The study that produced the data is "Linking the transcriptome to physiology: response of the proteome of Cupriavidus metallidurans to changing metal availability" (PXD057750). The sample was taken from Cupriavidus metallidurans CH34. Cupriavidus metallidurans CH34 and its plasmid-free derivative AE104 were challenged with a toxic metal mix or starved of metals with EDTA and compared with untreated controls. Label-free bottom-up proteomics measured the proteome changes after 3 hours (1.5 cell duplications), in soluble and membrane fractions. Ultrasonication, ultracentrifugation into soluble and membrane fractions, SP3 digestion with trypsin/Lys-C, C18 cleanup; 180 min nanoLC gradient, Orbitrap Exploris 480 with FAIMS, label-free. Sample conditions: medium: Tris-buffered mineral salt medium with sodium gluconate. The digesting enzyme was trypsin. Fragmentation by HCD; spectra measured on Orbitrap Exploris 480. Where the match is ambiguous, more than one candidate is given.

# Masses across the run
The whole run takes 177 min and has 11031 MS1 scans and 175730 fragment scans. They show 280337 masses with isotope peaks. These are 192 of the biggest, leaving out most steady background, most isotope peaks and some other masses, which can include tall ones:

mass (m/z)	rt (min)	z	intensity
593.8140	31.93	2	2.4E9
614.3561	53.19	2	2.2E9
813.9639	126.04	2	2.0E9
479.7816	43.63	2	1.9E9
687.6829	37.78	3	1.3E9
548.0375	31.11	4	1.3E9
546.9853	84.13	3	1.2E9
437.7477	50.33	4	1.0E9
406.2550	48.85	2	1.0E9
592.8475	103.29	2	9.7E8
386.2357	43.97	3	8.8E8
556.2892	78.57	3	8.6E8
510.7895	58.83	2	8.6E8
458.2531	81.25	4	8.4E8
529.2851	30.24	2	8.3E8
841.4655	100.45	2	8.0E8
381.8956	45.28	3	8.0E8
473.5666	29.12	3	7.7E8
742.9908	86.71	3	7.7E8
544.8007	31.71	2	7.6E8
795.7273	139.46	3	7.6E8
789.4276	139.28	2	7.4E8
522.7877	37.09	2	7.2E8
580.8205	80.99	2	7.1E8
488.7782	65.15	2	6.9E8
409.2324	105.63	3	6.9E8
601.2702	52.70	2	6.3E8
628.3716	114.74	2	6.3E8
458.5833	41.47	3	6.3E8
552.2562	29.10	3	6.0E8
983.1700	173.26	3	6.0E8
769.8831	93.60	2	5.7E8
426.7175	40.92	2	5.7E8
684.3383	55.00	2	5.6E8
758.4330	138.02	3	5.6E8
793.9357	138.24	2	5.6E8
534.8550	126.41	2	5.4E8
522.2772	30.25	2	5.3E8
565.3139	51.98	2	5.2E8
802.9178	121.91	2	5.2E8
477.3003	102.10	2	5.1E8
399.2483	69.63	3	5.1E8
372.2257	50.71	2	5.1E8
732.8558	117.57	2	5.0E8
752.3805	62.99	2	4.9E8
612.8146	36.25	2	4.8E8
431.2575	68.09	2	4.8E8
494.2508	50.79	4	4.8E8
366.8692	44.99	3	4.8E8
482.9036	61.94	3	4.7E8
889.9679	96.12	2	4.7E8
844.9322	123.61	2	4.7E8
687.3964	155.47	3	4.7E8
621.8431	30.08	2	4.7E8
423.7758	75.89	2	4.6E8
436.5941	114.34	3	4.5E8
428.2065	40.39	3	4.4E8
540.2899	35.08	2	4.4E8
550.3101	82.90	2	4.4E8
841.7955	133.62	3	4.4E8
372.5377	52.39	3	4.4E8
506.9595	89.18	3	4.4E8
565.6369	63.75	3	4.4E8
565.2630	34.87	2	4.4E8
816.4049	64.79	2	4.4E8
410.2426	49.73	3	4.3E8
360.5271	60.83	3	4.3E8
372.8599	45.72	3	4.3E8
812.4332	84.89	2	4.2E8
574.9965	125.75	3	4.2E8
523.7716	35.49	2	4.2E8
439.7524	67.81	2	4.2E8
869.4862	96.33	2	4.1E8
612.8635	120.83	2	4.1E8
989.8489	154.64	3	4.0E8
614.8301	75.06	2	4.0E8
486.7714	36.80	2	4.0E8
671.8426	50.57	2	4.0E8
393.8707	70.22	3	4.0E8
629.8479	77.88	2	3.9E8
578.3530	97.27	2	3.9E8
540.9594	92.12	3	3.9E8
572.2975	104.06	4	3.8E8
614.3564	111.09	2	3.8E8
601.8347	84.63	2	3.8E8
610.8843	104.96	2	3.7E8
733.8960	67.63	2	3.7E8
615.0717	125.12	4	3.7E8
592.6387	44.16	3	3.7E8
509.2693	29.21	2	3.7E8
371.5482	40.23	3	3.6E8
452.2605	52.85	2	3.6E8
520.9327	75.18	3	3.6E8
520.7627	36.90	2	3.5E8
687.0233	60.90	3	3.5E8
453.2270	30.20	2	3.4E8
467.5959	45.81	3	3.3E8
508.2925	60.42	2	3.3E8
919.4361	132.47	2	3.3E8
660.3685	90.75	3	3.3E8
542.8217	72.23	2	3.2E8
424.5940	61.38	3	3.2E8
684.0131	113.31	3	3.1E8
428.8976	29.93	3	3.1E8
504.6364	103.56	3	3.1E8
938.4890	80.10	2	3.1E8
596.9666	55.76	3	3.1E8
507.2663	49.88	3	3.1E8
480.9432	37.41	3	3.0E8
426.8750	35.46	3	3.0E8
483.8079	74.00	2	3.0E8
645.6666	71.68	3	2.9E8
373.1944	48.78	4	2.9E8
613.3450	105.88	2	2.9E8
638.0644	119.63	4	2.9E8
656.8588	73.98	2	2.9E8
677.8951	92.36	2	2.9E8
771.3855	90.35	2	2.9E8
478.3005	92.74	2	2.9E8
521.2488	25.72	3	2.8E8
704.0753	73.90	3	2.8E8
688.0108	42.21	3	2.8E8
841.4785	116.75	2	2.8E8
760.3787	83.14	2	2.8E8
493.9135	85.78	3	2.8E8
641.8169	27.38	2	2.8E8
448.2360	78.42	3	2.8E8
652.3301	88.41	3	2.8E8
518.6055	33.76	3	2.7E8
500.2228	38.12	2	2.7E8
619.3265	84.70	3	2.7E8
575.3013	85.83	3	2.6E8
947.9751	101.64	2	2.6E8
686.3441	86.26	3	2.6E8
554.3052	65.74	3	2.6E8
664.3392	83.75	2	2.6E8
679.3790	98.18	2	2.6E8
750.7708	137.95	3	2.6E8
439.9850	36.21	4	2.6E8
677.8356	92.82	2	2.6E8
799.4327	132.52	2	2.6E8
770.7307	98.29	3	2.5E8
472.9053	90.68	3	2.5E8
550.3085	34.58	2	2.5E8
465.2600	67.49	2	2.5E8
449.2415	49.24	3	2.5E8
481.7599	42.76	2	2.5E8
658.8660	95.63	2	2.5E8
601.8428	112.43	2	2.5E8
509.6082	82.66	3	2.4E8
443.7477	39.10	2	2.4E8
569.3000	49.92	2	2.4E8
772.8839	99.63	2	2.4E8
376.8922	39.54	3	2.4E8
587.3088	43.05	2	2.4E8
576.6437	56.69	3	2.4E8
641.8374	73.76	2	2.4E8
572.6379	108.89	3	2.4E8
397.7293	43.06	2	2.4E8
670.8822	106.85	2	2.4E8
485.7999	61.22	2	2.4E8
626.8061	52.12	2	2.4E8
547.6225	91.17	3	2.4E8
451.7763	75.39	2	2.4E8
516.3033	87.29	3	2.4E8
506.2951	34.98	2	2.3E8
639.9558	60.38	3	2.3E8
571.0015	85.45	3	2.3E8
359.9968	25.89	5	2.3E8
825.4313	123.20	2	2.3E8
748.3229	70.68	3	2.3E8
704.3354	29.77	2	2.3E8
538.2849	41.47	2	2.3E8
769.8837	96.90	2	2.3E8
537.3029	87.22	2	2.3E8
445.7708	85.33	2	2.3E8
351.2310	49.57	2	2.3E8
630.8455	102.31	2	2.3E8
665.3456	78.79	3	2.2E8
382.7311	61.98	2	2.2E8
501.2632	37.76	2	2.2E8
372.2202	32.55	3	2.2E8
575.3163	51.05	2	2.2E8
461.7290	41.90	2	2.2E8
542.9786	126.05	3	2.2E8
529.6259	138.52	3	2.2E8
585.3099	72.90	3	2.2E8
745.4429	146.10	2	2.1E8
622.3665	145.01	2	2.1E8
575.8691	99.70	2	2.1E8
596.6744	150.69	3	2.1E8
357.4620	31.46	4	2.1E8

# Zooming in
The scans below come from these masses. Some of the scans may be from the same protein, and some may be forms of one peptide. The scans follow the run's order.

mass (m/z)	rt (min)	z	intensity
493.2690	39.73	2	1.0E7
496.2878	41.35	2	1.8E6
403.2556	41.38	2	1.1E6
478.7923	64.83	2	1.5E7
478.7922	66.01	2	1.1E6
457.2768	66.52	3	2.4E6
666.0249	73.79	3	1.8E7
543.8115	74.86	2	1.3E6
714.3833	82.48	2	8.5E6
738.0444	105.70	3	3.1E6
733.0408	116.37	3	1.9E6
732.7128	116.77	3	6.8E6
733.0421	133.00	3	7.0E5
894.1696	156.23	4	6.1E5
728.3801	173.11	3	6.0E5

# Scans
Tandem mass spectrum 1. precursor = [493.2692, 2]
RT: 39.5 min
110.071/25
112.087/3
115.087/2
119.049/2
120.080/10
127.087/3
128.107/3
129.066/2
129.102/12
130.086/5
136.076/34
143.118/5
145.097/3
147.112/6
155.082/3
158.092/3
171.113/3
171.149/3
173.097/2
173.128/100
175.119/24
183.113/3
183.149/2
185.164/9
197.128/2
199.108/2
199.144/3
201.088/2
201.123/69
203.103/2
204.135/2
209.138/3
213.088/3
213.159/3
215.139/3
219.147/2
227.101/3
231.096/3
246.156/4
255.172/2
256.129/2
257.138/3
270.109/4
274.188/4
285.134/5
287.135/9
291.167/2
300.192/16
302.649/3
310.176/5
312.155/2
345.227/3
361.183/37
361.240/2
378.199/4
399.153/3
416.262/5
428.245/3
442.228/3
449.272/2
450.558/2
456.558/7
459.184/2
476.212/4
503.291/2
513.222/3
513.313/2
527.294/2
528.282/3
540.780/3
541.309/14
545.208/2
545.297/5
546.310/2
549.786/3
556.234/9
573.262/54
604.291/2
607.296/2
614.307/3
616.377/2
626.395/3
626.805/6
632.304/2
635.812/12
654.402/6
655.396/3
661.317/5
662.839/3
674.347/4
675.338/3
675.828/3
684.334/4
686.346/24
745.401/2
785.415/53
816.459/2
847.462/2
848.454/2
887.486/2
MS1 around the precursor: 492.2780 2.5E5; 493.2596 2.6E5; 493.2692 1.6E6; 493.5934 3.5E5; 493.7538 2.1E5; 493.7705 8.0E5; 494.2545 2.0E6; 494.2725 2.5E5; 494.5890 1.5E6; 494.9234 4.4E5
Annotated peaks: 173.13 is a2+, 201.12 is b2+, 573.26 is y5+, 785.42 is y7+, 361.18 is y3+, 175.12 is y1+, 686.35 is y6+, 300.19 is b3+, 287.14 is y5++, 185.16 is VL-CO internal, 556.23 is y5-NH3+, 476.21 is y4+, 270.11 is PDG internal, 158.09 is y1-NH3+, 213.09 is PD internal, 183.11 is b2-H2O+, 213.16 is VL internal, 171.15 is VV-CO internal, 112.09 is Imm-R-NH3, 199.14 is VV internal, 399.15 is PDGE internal, 459.18 is y4-NH3+
Rank 1: TVVLPDGER [almost certain]
Likely co-fragmented peptide: GRVVEIYGPESSGK/3 at m/z 493.26, with 147.11 is y1+, 204.14 is y2+, 291.17 is y3+, 378.20 is y4+, 541.31 is b5+, 604.29 is y6+, 661.32 is y7+

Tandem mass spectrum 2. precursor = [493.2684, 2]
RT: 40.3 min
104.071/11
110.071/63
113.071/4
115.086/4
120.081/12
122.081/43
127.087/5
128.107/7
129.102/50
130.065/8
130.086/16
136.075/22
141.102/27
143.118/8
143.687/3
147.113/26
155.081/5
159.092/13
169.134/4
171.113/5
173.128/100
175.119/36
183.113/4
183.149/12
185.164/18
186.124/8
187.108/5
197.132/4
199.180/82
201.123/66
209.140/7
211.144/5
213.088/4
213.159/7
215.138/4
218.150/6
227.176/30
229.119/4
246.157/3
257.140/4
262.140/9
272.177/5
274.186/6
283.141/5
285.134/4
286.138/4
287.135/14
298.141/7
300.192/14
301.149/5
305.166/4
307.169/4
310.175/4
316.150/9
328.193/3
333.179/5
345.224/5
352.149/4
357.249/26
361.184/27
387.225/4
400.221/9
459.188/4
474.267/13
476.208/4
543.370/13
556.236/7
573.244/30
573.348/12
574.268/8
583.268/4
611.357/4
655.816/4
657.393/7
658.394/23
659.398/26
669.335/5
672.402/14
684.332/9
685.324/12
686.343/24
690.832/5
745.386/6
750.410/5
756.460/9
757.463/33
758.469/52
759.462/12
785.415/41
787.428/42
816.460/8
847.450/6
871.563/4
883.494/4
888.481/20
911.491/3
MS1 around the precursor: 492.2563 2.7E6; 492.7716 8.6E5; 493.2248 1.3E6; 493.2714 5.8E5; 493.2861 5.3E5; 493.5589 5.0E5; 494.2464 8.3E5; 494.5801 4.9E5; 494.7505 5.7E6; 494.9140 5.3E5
Same precursor as scan 1. Shared peaks include scan 1's b2+, b3+, y1+, y3+, y4+, y5++, y6+ and y7+.
Annotated peaks: 173.13 is a2+, 201.12 is b2+, 785.42 is y7+, 175.12 is y1+, 361.18 is y3+, 686.34 is y6+, 300.19 is b3+, 287.14 is y5++, 556.24 is y5-NH3+, 183.11 is b2-H2O+, 476.21 is y4+, 459.19 is y4-NH3+
Rank 1: TVVLPDGER [almost certain]

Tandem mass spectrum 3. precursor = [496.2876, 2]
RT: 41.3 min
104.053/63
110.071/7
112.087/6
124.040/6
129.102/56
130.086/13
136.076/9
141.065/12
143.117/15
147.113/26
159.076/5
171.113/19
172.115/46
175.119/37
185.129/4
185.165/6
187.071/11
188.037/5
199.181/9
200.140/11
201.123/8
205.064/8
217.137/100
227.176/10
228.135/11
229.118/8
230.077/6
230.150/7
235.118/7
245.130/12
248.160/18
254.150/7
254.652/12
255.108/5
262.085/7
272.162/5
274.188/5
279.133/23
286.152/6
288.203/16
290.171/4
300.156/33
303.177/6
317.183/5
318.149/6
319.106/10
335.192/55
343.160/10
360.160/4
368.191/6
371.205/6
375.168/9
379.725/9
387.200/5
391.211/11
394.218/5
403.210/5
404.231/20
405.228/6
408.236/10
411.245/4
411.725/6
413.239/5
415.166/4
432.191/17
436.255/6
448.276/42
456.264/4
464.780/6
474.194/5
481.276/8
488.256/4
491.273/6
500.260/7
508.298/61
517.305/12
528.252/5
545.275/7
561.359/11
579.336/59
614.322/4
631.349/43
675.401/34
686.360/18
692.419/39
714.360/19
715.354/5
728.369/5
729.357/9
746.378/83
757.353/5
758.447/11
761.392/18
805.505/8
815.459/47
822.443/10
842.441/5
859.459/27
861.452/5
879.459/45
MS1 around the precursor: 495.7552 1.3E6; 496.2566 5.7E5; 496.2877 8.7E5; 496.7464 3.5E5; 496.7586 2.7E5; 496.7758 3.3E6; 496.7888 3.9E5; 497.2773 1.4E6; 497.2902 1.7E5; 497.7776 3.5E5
Annotated peaks: 508.30 is y4+, 579.34 is y5+, 692.42 is y6+, 175.12 is y1+, 300.16 is b3+, 254.65 is y4++, 187.07 is b2+, 805.51 is y7+, 110.07 is Imm-H, 112.09 is Imm-R-NH3, 491.27 is y4-NH3+, 413.24 is b4+, 159.08 is a2+, 272.16 is a3+, 394.22 is y3-NH3+, 274.19 is y2+, 411.25 is y3+, 290.17 is y5++
Rank 1: ADLLAPHVR [almost certain]
Likely co-fragmented peptide: LGM(+15.99)NIISTK/2 at m/z 496.78, with 147.11 is y1+, 171.11 is b2+, 248.16 is y2+, 318.15 is b3+, 335.19 is y3+, 432.19 is b4+, 448.28 is y4+, 545.28 is b5+, 561.36 is y5+, 675.40 is y6+, 822.44 is y7+, 879.46 is y8+

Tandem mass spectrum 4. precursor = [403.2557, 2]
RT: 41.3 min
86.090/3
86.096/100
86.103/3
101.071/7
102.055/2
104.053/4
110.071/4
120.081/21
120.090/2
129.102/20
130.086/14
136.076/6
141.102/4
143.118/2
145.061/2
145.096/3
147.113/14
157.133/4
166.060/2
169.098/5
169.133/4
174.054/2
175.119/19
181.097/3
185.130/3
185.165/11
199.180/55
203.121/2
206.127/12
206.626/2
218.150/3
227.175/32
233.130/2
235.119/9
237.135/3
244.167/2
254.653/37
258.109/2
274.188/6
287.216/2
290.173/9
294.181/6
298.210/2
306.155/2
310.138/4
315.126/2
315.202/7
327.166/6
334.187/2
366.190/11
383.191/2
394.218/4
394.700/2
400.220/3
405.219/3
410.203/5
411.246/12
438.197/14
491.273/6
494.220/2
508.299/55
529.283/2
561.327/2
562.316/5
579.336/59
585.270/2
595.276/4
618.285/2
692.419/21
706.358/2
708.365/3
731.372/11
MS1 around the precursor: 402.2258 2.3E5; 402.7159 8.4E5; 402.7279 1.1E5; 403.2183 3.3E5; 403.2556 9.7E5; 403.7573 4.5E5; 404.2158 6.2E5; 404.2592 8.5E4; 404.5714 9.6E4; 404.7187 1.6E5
Compared with scan 3, this peptide measures about 186.06 Da lighter. Shared peaks include that scan's y1+, y2+, y3+, y4+, y4++, y5+, y5++ and y6+. Moved by the same mass: scan 3's b4+ to 227.18 (b2+ here).
Annotated peaks: 86.10 is Imm-L/I, 579.34 is y5+, 508.30 is y4+, 199.18 is a2+, 254.65 is y4++, 227.18 is b2+, 692.42 is y6+, 175.12 is y1+, 411.25 is y3+, 290.17 is y5++, 235.12 is PH internal, 274.19 is y2+, 491.27 is y4-NH3+, 169.10 is AP internal, 157.13 is LA-CO internal, 394.22 is y3-NH3+, 110.07 is Imm-H, 141.10 is AP-CO internal, 185.13 is LA internal, 237.14 is HV internal, 298.21 is b3+, 306.16 is APH internal, 334.19 is PHV internal
Rank 1: LLAPHVR [almost certain]

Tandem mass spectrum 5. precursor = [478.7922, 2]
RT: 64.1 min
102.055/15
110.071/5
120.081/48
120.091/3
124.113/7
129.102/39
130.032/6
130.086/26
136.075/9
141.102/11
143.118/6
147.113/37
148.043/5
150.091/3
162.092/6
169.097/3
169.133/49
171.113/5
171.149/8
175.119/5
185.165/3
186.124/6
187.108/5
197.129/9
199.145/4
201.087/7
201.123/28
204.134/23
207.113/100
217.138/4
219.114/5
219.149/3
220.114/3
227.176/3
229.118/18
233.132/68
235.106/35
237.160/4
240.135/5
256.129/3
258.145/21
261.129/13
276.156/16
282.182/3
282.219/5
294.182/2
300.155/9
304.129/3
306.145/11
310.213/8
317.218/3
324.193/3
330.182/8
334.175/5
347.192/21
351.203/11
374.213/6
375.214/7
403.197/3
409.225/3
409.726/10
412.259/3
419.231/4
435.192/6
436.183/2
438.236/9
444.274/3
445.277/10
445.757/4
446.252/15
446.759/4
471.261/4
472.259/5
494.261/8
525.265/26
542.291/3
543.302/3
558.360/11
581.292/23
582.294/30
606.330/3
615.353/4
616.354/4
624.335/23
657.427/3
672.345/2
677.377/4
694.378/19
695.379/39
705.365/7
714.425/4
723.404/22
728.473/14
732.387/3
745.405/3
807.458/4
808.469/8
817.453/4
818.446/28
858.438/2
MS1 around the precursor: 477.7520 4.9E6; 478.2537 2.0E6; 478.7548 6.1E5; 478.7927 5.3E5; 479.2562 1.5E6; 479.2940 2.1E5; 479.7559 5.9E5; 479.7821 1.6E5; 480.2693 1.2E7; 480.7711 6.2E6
Annotated peaks: 129.10 is y1-H2O+, 147.11 is y1+, 201.12 is a2+, 130.09 is y1-NH3+, 204.13 is y2+, 229.12 is b2+, 102.06 is Imm-E, 728.47 is y8+, 558.36 is y6+, 445.28 is y5+, 300.16 is b3+, 186.12 is y2-H2O+, 187.11 is y2-NH3+, 317.22 is y3+, 657.43 is y7+
Rank 1: VEAVLAGLGK [almost certain]
Likely co-fragmented peptide: M(+15.99)LLSFAEK/2 at m/z 477.75, with 261.13 is b2+, 276.16 is y2+, 347.19 is y3+, 374.21 is b3+, 494.26 is y4+, 581.29 is y5+, 694.38 is y6+, 807.46 is y7+

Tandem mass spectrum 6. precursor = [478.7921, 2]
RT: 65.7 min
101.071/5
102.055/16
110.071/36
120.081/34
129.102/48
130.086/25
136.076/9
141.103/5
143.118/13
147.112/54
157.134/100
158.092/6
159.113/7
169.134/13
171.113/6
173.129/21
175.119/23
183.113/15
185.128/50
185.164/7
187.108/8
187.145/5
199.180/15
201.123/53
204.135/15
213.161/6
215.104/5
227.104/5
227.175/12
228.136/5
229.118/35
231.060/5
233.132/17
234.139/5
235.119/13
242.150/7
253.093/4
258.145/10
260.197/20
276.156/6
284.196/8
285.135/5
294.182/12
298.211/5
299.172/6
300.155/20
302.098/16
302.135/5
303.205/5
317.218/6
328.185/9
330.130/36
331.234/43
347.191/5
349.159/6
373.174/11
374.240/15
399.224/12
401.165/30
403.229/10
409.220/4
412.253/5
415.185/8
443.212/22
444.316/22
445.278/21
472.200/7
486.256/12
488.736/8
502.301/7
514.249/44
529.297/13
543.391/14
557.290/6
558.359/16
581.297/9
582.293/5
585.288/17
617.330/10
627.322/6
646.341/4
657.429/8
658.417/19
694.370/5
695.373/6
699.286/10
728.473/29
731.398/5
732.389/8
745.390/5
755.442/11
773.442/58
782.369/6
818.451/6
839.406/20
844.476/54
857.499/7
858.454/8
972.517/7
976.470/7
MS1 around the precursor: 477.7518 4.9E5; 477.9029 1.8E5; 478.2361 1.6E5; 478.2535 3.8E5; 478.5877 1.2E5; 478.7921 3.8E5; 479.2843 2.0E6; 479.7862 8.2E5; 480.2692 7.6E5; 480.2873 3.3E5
Same precursor as scan 5, but 2 min later. The peaks in common include scan 5's b3+, y1+, y2+, y3+, y5+, y6+, y7+ and y8+.
Annotated peaks: 147.11 is y1+, 201.12 is a2+, 129.10 is y1-H2O+, 229.12 is b2+, 728.47 is y8+, 130.09 is y1-NH3+, 445.28 is y5+, 300.16 is b3+, 558.36 is y6+, 102.06 is Imm-E, 374.24 is y4+, 204.14 is y2+, 399.22 is b4+, 187.11 is y2-NH3+, 284.20 is AVL internal, 657.43 is y7+, 242.15 is LAG internal, 299.17 is AGLG internal, 317.22 is y3+, 228.14 is GLG internal
Rank 1: VEAVLAGLGK [almost certain]
Likely co-fragmented peptide: LADDVIAIK/2 at m/z 479.28, with 185.13 is b2+, 260.20 is y2+, 331.23 is y3+, 415.19 is b4+, 444.32 is y4+, 514.25 is b5+, 658.42 is y6+, 773.44 is y7+, 844.48 is y8+

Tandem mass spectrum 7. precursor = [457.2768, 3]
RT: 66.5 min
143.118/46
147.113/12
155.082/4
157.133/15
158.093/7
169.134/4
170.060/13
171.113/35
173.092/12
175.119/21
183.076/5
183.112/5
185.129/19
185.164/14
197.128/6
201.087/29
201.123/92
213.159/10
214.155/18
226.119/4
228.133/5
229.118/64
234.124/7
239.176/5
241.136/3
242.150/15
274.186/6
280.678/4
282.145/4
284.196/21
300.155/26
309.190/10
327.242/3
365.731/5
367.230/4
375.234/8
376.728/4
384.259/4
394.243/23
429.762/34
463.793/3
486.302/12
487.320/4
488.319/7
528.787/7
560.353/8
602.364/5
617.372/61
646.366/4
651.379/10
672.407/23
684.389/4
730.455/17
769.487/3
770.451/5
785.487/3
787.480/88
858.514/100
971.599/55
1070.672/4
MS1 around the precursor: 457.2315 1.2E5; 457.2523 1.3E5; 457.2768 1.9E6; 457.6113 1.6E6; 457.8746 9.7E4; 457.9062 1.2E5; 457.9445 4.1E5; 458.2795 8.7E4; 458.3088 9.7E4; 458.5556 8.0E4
Against scan 5, the neutral mass is about 413.24 Da heavier. The peaks in common include scan 5's b2+ and b3+. Moved by the same mass: scan 5's y1+ to 560.35 (y4+ here), y2+ to 617.37 (y5+ here), y3+ to 730.46 (y6+ here), y5+ to 858.51 (y8+ here), y6+ to 971.60 (y9+ here).
Annotated peaks: 858.51 is y8+, 201.12 is a2+, 787.48 is y7+, 229.12 is b2+, 617.37 is y5+, 971.60 is y9+, 143.12 is AV-CO internal, 171.11 is AV internal, 429.76 is y8++, 201.09 is EA internal, 300.16 is b3+, 394.24 is y7++, 175.12 is y1+, 284.20 is AVL internal, 185.13 is LA internal, 730.46 is y6+, 242.15 is LAG internal, 157.13 is LA-CO internal, 185.16 is VL-CO internal, 173.09 is EA-CO internal, 486.30 is y9++, 213.16 is VL internal, 309.19 is y5++, 560.35 is y4+, 375.23 is y3+, 158.09 is y1-NH3+, 274.19 is y2+, 228.13 is GLG internal, 365.73 is y6++, 183.08 is EA-H2O internal, 770.45 is y7-NH3+, 1070.67 is y10+, 282.15 is b3-H2O+, 280.68 is y4++
Rank 1: VEAVLAGLGK(+57.02)TVR [highly likely]

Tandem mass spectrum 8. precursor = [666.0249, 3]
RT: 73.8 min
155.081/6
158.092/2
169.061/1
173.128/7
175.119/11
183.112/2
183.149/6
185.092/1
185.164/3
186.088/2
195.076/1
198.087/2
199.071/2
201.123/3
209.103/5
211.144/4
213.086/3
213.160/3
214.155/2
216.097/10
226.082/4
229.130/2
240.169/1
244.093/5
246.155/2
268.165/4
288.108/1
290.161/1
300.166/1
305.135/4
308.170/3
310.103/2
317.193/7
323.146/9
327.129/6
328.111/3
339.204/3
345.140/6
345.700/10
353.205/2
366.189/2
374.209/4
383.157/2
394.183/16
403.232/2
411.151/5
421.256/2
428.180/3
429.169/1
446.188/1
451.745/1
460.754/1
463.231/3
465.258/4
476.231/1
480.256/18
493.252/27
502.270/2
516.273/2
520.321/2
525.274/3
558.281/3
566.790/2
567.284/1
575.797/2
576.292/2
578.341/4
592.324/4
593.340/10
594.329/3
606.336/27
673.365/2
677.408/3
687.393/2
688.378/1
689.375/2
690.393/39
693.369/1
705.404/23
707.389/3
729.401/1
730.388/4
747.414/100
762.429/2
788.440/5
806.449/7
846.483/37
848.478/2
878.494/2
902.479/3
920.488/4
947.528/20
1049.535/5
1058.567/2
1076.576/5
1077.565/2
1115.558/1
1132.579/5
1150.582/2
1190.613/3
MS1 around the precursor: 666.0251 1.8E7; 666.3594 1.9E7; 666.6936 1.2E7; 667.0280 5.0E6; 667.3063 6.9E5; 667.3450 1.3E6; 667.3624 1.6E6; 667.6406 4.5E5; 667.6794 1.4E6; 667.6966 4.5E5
Annotated peaks: 747.41 is y7+, 690.39 is y6+, 846.48 is y8+, 493.25 is b5+, 606.34 is b6+, 705.40 is b7+, 947.53 is y9+, 480.26 is y4+, 394.18 is b4+, 175.12 is y1+, 345.70 is y6++, 216.10 is TN internal, 593.34 is y5+, 323.15 is b3+, 173.13 is VT-CO internal, 317.19 is y3+, 806.45 is b8+, 155.08 is GP internal, 345.14 is TNE internal, 183.15 is PL-CO internal, 327.13 is TNE-H2O internal, 788.44 is b8-H2O+, 1049.54 is b10+, 1076.58 is y10+, 1132.58 is b11-H2O+, 244.09 is NE internal, 209.10 is HA internal, 730.39 is y7-NH3+, 268.17 is GPL internal, 226.08 is NE-H2O internal, 305.14 is b3-H2O+, 920.49 is b9+, 465.26 is y9-H2O++, 374.21 is y7++, 211.14 is PL internal, 578.34 is a6+, 308.17 is HAV internal, 463.23 is y4-NH3+, 201.12 is VT internal, 525.27 is b10++, 677.41 is a7+, 1190.61 is y11+, 213.16 is VI internal, 902.48 is b9-H2O+, 185.16 is VI-CO internal, 246.16 is y2+, 421.26 is HAVI internal, 673.37 is y6-NH3+, 1150.58 is b11+, 1058.57 is y10-H2O+, 183.11 is VT-H2O internal, 229.13 is y2-NH3+, 158.09 is a2+, 516.27 is b10-H2O++, 366.19 is a4+, 353.21 is b7++, 198.09 is TN-H2O internal, 566.79 is b11-H2O++, 687.39 is b7-H2O+, 186.09 is b2+, 575.80 is b11++, 300.17 is y3-NH3+, 688.38 is b7-NH3+, 476.23 is b5-NH3+, 451.75 is b9-H2O++, 446.19 is TNET internal, 567.28 is b11-NH3++, 169.06 is b2-NH3+, 693.37 is b14-H2O++, 460.75 is b9++
Rank 1: GQHAVIVTNETVGPLYAAR [almost certain]

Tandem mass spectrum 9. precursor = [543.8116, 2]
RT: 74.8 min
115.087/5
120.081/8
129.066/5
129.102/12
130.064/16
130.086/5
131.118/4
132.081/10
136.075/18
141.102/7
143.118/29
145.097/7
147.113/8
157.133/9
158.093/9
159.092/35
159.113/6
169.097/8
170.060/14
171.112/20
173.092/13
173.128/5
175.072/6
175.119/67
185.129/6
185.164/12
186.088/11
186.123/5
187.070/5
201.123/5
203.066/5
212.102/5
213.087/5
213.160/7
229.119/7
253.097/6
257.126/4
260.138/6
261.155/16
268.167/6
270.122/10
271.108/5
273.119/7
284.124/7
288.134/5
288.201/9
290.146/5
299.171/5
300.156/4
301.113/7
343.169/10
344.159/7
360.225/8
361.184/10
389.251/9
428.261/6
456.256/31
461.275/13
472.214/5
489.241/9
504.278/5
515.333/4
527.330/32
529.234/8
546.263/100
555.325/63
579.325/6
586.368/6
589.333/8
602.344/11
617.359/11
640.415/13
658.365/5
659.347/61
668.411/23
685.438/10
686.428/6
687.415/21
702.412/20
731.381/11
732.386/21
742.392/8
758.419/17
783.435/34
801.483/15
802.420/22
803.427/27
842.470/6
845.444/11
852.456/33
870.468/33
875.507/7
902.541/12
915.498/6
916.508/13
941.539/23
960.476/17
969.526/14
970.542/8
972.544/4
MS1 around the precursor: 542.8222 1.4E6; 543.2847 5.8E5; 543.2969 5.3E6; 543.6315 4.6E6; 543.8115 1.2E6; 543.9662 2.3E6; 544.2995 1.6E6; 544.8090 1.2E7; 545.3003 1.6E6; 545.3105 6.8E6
Annotated peaks: 175.12 is y1+, 143.12 is a2+, 803.43 is y7+, 732.39 is y6+, 171.11 is b2+, 916.51 is y8+, 617.36 is y5+, 158.09 is y1-NH3+, 288.20 is y2+, 389.25 is y3+, 504.28 is y4+
Rank 1: AVIADIDTLR [almost certain]

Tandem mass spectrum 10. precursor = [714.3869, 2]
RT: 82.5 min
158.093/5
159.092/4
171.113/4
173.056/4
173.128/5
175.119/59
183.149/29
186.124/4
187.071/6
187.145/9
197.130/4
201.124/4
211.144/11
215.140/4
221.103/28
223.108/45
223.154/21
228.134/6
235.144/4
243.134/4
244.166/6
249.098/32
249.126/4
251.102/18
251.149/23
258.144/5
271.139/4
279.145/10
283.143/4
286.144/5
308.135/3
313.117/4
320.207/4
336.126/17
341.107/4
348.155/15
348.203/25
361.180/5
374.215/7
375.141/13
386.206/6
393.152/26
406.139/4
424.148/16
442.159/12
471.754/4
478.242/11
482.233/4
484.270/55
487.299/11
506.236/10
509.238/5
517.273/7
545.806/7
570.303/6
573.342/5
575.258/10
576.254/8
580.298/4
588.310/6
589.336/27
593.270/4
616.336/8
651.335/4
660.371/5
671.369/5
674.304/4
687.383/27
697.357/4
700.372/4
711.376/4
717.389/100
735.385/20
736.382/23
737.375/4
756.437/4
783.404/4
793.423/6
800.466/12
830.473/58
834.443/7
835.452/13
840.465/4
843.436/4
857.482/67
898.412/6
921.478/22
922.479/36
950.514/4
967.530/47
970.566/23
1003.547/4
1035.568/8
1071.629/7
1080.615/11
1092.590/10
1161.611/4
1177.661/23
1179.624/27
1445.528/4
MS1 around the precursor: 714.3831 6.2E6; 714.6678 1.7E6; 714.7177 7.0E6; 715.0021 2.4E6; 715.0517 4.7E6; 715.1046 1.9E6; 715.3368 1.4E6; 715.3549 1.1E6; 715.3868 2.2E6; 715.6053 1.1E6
Annotated peaks: 717.39 is y7+, 175.12 is y1+, 830.47 is y8+, 484.27 is y9++, 967.53 is y9+, 223.11 is a2+, 589.34 is y11++, 348.20 is PIH internal, 1177.66 is y11+, 251.10 is b2+, 348.16 is b3+, 1080.62 is y10+, 386.21 is y3-NH3+, 660.37 is y6+, 158.09 is y1-NH3+, 258.14 is IGS internal, 711.38 is b6+
Rank 1: SYPIHIGSGLLDR [almost certain]

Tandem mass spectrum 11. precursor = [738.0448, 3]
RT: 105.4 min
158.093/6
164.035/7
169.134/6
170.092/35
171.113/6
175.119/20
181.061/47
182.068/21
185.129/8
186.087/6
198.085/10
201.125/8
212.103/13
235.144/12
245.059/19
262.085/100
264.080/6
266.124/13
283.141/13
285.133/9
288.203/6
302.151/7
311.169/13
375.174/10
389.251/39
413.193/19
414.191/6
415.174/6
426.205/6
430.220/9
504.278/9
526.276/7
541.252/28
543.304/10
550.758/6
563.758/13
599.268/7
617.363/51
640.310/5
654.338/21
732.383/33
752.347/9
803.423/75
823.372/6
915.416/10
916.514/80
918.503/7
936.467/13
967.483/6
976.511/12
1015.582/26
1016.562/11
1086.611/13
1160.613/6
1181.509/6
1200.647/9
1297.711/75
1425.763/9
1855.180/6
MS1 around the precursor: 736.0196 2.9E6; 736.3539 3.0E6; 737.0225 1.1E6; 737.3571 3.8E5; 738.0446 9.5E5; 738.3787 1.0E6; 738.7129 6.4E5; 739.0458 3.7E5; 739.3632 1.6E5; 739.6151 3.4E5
Against scan 9, this peptide measures about 1125.50 Da heavier. The peaks in common include scan 9's y1+, y2+, y3+, y4+, y5+, y6+, y7+ and y8+.
Annotated peaks: 262.09 is b2+, 916.51 is y8+, 1297.71 is y12+, 803.42 is y7+, 617.36 is y5+, 389.25 is y3+, 732.38 is y6+, 1015.58 is y9+, 175.12 is y1+, 413.19 is FHQ internal, 245.06 is b2-NH3+, 212.10 is PN internal, 283.14 is PNA internal, 1086.61 is y10+, 563.76 is b10++, 311.17 is b3-CH4SO+, 266.12 is HQ internal, 198.09 is b2-CH4SO+, 915.42 is b8+, 375.17 is b3+, 1425.76 is y13+, 504.28 is y4+, 1200.65 is y11+, 285.13 is FH internal, 185.13 is IA internal, 599.27 is b11++, 288.20 is y2+, 186.09 is NA internal, 171.11 is IG internal, 158.09 is y1-NH3+
Rank 1: NM(+15.99)IGAFHQPNAVIADIDTLR [almost certain]

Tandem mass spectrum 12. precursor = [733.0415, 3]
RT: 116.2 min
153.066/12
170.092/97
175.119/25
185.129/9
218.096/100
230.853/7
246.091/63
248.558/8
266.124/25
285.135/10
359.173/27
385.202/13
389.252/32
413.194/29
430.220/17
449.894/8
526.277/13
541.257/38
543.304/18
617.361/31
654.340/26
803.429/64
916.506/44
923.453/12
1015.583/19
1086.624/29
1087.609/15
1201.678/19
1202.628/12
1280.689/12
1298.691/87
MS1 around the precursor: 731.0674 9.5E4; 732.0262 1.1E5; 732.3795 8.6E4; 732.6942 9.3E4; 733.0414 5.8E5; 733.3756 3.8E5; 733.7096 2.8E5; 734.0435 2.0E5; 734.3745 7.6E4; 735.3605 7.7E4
Against scan 11, the neutral mass is about 15.01 Da lighter. The peaks in common include that scan's y1+, y3+, y5+, y7+, y8+, y9+ and y10+.
Annotated peaks: 218.10 is a2+, 1298.69 is y12+, 803.43 is y7+, 246.09 is b2+, 916.51 is y8+, 389.25 is y3+, 617.36 is y5+, 413.19 is FHQ internal, 1086.62 is y10+, 359.17 is b3+, 266.12 is HQ internal, 175.12 is y1+, 1015.58 is y9+, 1280.69 is y12-H2O+, 285.14 is FH internal, 185.13 is IA internal
Rank 1: NMIGAFHQPN(+0.98)AVIADIDTLR [highly likely]

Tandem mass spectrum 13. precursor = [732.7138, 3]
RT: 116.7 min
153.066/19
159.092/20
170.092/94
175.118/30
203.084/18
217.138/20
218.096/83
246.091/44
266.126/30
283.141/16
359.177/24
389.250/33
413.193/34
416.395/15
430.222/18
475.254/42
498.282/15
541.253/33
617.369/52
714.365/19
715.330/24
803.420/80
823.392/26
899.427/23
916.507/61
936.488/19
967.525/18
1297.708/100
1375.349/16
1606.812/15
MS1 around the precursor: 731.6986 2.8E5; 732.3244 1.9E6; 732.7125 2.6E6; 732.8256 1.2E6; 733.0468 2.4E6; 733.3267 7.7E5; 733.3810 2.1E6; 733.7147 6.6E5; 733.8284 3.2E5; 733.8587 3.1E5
Against scan 12, this peptide measures about 0.98 Da lighter. The peaks in common include scan 12's b2+, b3+, y1+, y3+, y5+, y7+ and y8+. Shifted by that mass: scan 12's y12+ to 1297.71.
Annotated peaks: 1297.71 is y12+, 218.10 is a2+, 803.42 is y7+, 916.51 is y8+, 617.37 is y5+, 246.09 is b2+, 413.19 is FHQ internal, 389.25 is y3+, 175.12 is y1+, 266.13 is HQ internal, 359.18 is b3+, 899.43 is b8+, 714.37 is y6-H2O+, 967.53 is y18-NH3++, 283.14 is PNA internal
Rank 1: NMIGAFHQPNAVIADIDTLR [highly likely]

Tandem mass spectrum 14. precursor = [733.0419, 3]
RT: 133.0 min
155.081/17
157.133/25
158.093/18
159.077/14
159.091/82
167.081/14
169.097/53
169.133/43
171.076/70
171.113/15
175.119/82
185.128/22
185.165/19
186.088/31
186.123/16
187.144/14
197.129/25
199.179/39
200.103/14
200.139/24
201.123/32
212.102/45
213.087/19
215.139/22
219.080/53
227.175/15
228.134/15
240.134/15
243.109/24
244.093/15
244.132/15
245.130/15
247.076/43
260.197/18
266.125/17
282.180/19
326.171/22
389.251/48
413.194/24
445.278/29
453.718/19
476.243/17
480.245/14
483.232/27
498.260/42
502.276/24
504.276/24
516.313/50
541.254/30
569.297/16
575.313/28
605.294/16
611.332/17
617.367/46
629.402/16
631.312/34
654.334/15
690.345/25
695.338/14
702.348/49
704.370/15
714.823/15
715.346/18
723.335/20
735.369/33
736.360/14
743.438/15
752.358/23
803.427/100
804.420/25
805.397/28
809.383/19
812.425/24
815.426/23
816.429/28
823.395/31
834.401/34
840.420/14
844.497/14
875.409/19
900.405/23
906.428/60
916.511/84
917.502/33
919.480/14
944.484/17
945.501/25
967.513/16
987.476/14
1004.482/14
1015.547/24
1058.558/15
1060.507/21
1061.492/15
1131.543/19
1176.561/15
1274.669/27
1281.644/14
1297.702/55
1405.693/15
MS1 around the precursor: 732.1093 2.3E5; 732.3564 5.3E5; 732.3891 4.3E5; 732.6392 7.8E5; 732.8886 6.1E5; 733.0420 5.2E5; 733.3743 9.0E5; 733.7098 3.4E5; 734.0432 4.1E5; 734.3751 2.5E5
The same precursor as scan 12, but 17 min later. A modification may sit on another residue here, which would move the fragments between the two sites. Recurring here: scan 12's y1+, y3+, y5+, y7+ and y8+.
Annotated peaks: 803.43 is y7+, 916.51 is y8+, 175.12 is y1+, 1297.70 is y12+, 219.08 is a2+, 389.25 is y3+, 617.37 is y5+, 247.08 is b2+, 504.28 is y4+, 413.19 is FHQ internal, 900.41 is b8+, 158.09 is y1-NH3+, 186.12 is y3-H2O++, 967.51 is y18-NH3++, 244.13 is y4-NH3++, 919.48 is y17++
Rank 1: N(+0.98)MIGAFHQPNAVIADIDTLR [highly likely]

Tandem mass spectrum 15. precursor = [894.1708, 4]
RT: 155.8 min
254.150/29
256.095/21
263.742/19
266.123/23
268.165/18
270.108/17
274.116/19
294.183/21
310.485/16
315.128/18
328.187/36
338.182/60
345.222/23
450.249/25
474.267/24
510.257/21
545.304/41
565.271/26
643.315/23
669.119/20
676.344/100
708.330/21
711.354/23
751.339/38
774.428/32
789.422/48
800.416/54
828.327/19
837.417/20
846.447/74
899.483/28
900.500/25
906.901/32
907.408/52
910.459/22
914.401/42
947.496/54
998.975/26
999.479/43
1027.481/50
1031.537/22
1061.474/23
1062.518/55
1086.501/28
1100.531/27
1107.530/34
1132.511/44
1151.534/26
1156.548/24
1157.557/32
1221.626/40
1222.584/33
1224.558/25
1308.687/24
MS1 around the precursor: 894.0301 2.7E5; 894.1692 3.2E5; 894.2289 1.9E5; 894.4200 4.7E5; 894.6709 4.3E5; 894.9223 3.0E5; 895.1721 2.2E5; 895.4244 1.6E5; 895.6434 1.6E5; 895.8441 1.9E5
Annotated peaks: 676.34 is y6+, 846.45 is y8+, 1062.52 is y10+, 947.50 is y9+, 907.41 is b16++ isotope, 1027.48 is b19++, 789.42 is y7+, 1132.51 is b11+, 999.48 is b18++ isotope, 914.40 is b9+, 545.30 is y5+, 751.34 is b8+, 906.90 is b16++, 565.27 is b6+, 998.98 is b18++, 450.25 is b5+, 474.27 is y4+, 1061.47 is b10+, 345.22 is y3+, 266.12 is b3+
Rank 1: HGAIADADYFAWIEDHIAGLNAC(+57.02)DTGLMAEAVR [almost certain]

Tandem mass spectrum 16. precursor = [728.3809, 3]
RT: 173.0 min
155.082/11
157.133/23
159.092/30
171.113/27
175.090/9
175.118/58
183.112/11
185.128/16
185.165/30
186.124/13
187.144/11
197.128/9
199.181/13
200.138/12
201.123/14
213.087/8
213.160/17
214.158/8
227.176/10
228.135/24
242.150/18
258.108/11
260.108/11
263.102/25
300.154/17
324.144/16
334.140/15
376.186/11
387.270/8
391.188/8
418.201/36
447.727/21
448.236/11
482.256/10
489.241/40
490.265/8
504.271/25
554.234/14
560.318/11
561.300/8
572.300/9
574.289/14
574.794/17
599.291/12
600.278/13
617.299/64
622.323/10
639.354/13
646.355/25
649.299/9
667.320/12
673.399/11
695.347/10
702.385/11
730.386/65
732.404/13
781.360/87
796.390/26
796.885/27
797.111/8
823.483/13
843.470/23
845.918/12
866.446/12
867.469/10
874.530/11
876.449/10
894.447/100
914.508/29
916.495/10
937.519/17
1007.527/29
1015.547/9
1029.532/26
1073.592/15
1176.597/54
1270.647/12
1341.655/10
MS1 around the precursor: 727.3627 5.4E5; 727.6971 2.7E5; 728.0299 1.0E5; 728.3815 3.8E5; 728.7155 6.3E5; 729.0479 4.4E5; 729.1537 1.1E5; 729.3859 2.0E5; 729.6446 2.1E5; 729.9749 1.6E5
Annotated peaks: 894.45 is b7+, 781.36 is b6+, 730.39 is y7+, 617.30 is y6+, 175.12 is y1+, 1176.60 is y11+, 489.24 is y5+, 418.20 is y4+, 159.09 is Imm-W, 1007.53 is b8+, 914.51 is y9+, 1029.53 is y10+, 504.27 is b8++, 263.10 is FD internal, 228.14 is LN internal, 843.47 is y8+, 157.13 is AL-CO internal, 447.73 is b7++, 242.15 is LQ internal, 300.15 is y6-H2O++, 185.13 is AL internal, 324.14 is b2+, 334.14 is FDA internal, 554.23 is b4+, 600.28 is y6-NH3+, 199.18 is LI-CO internal, 200.14 is LN-CO internal, 599.29 is y6-H2O+, 667.32 is b5+, 866.45 is a7+, 376.19 is IFD internal, 227.18 is LI internal, 876.45 is b7-H2O+, 649.30 is b5-H2O+, 391.19 is b6++
Rank 1: HWETLNLIFDALLQAGADR [almost certain]

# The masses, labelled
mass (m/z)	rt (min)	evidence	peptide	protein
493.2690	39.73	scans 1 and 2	TVVLPDGER	aroB
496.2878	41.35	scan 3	ADLLAPHVR	aroB
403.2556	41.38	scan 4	LLAPHVR	aroB
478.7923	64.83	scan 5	VEAVLAGLGK	aroB
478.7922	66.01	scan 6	VEAVLAGLGK	aroB
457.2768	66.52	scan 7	VEAVLAGLGK(+57.02)TVR	aroB
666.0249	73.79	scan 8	GQHAVIVTNETVGPLYAAR	aroB
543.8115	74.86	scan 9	AVIADIDTLR	aroB
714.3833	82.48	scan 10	SYPIHIGSGLLDR	aroB
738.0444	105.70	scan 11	NM(+15.99)IGAFHQPNAVIADIDTLR	aroB
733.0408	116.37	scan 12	NMIGAFHQPN(+0.98)AVIADIDTLR	aroB
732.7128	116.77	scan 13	NMIGAFHQPNAVIADIDTLR	aroB
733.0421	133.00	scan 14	N(+0.98)MIGAFHQPNAVIADIDTLR	aroB
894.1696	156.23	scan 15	HGAIADADYFAWIEDHIAGLNAC(+57.02)DTGLMAEAVR	aroB
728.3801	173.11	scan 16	HWETLNLIFDALLQAGADR	aroB

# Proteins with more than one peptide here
- Scans 1, 2, 3, 4, 5, 6, 7, 8, 9, 10, 11, 12, 13, 14, 15 and 16: 11 peptides of 3-dehydroquinate synthase (aroB, Q1LI88). These scans cover residues 12-74, 77-95, 152-171 and 188-220 of its 368 residues.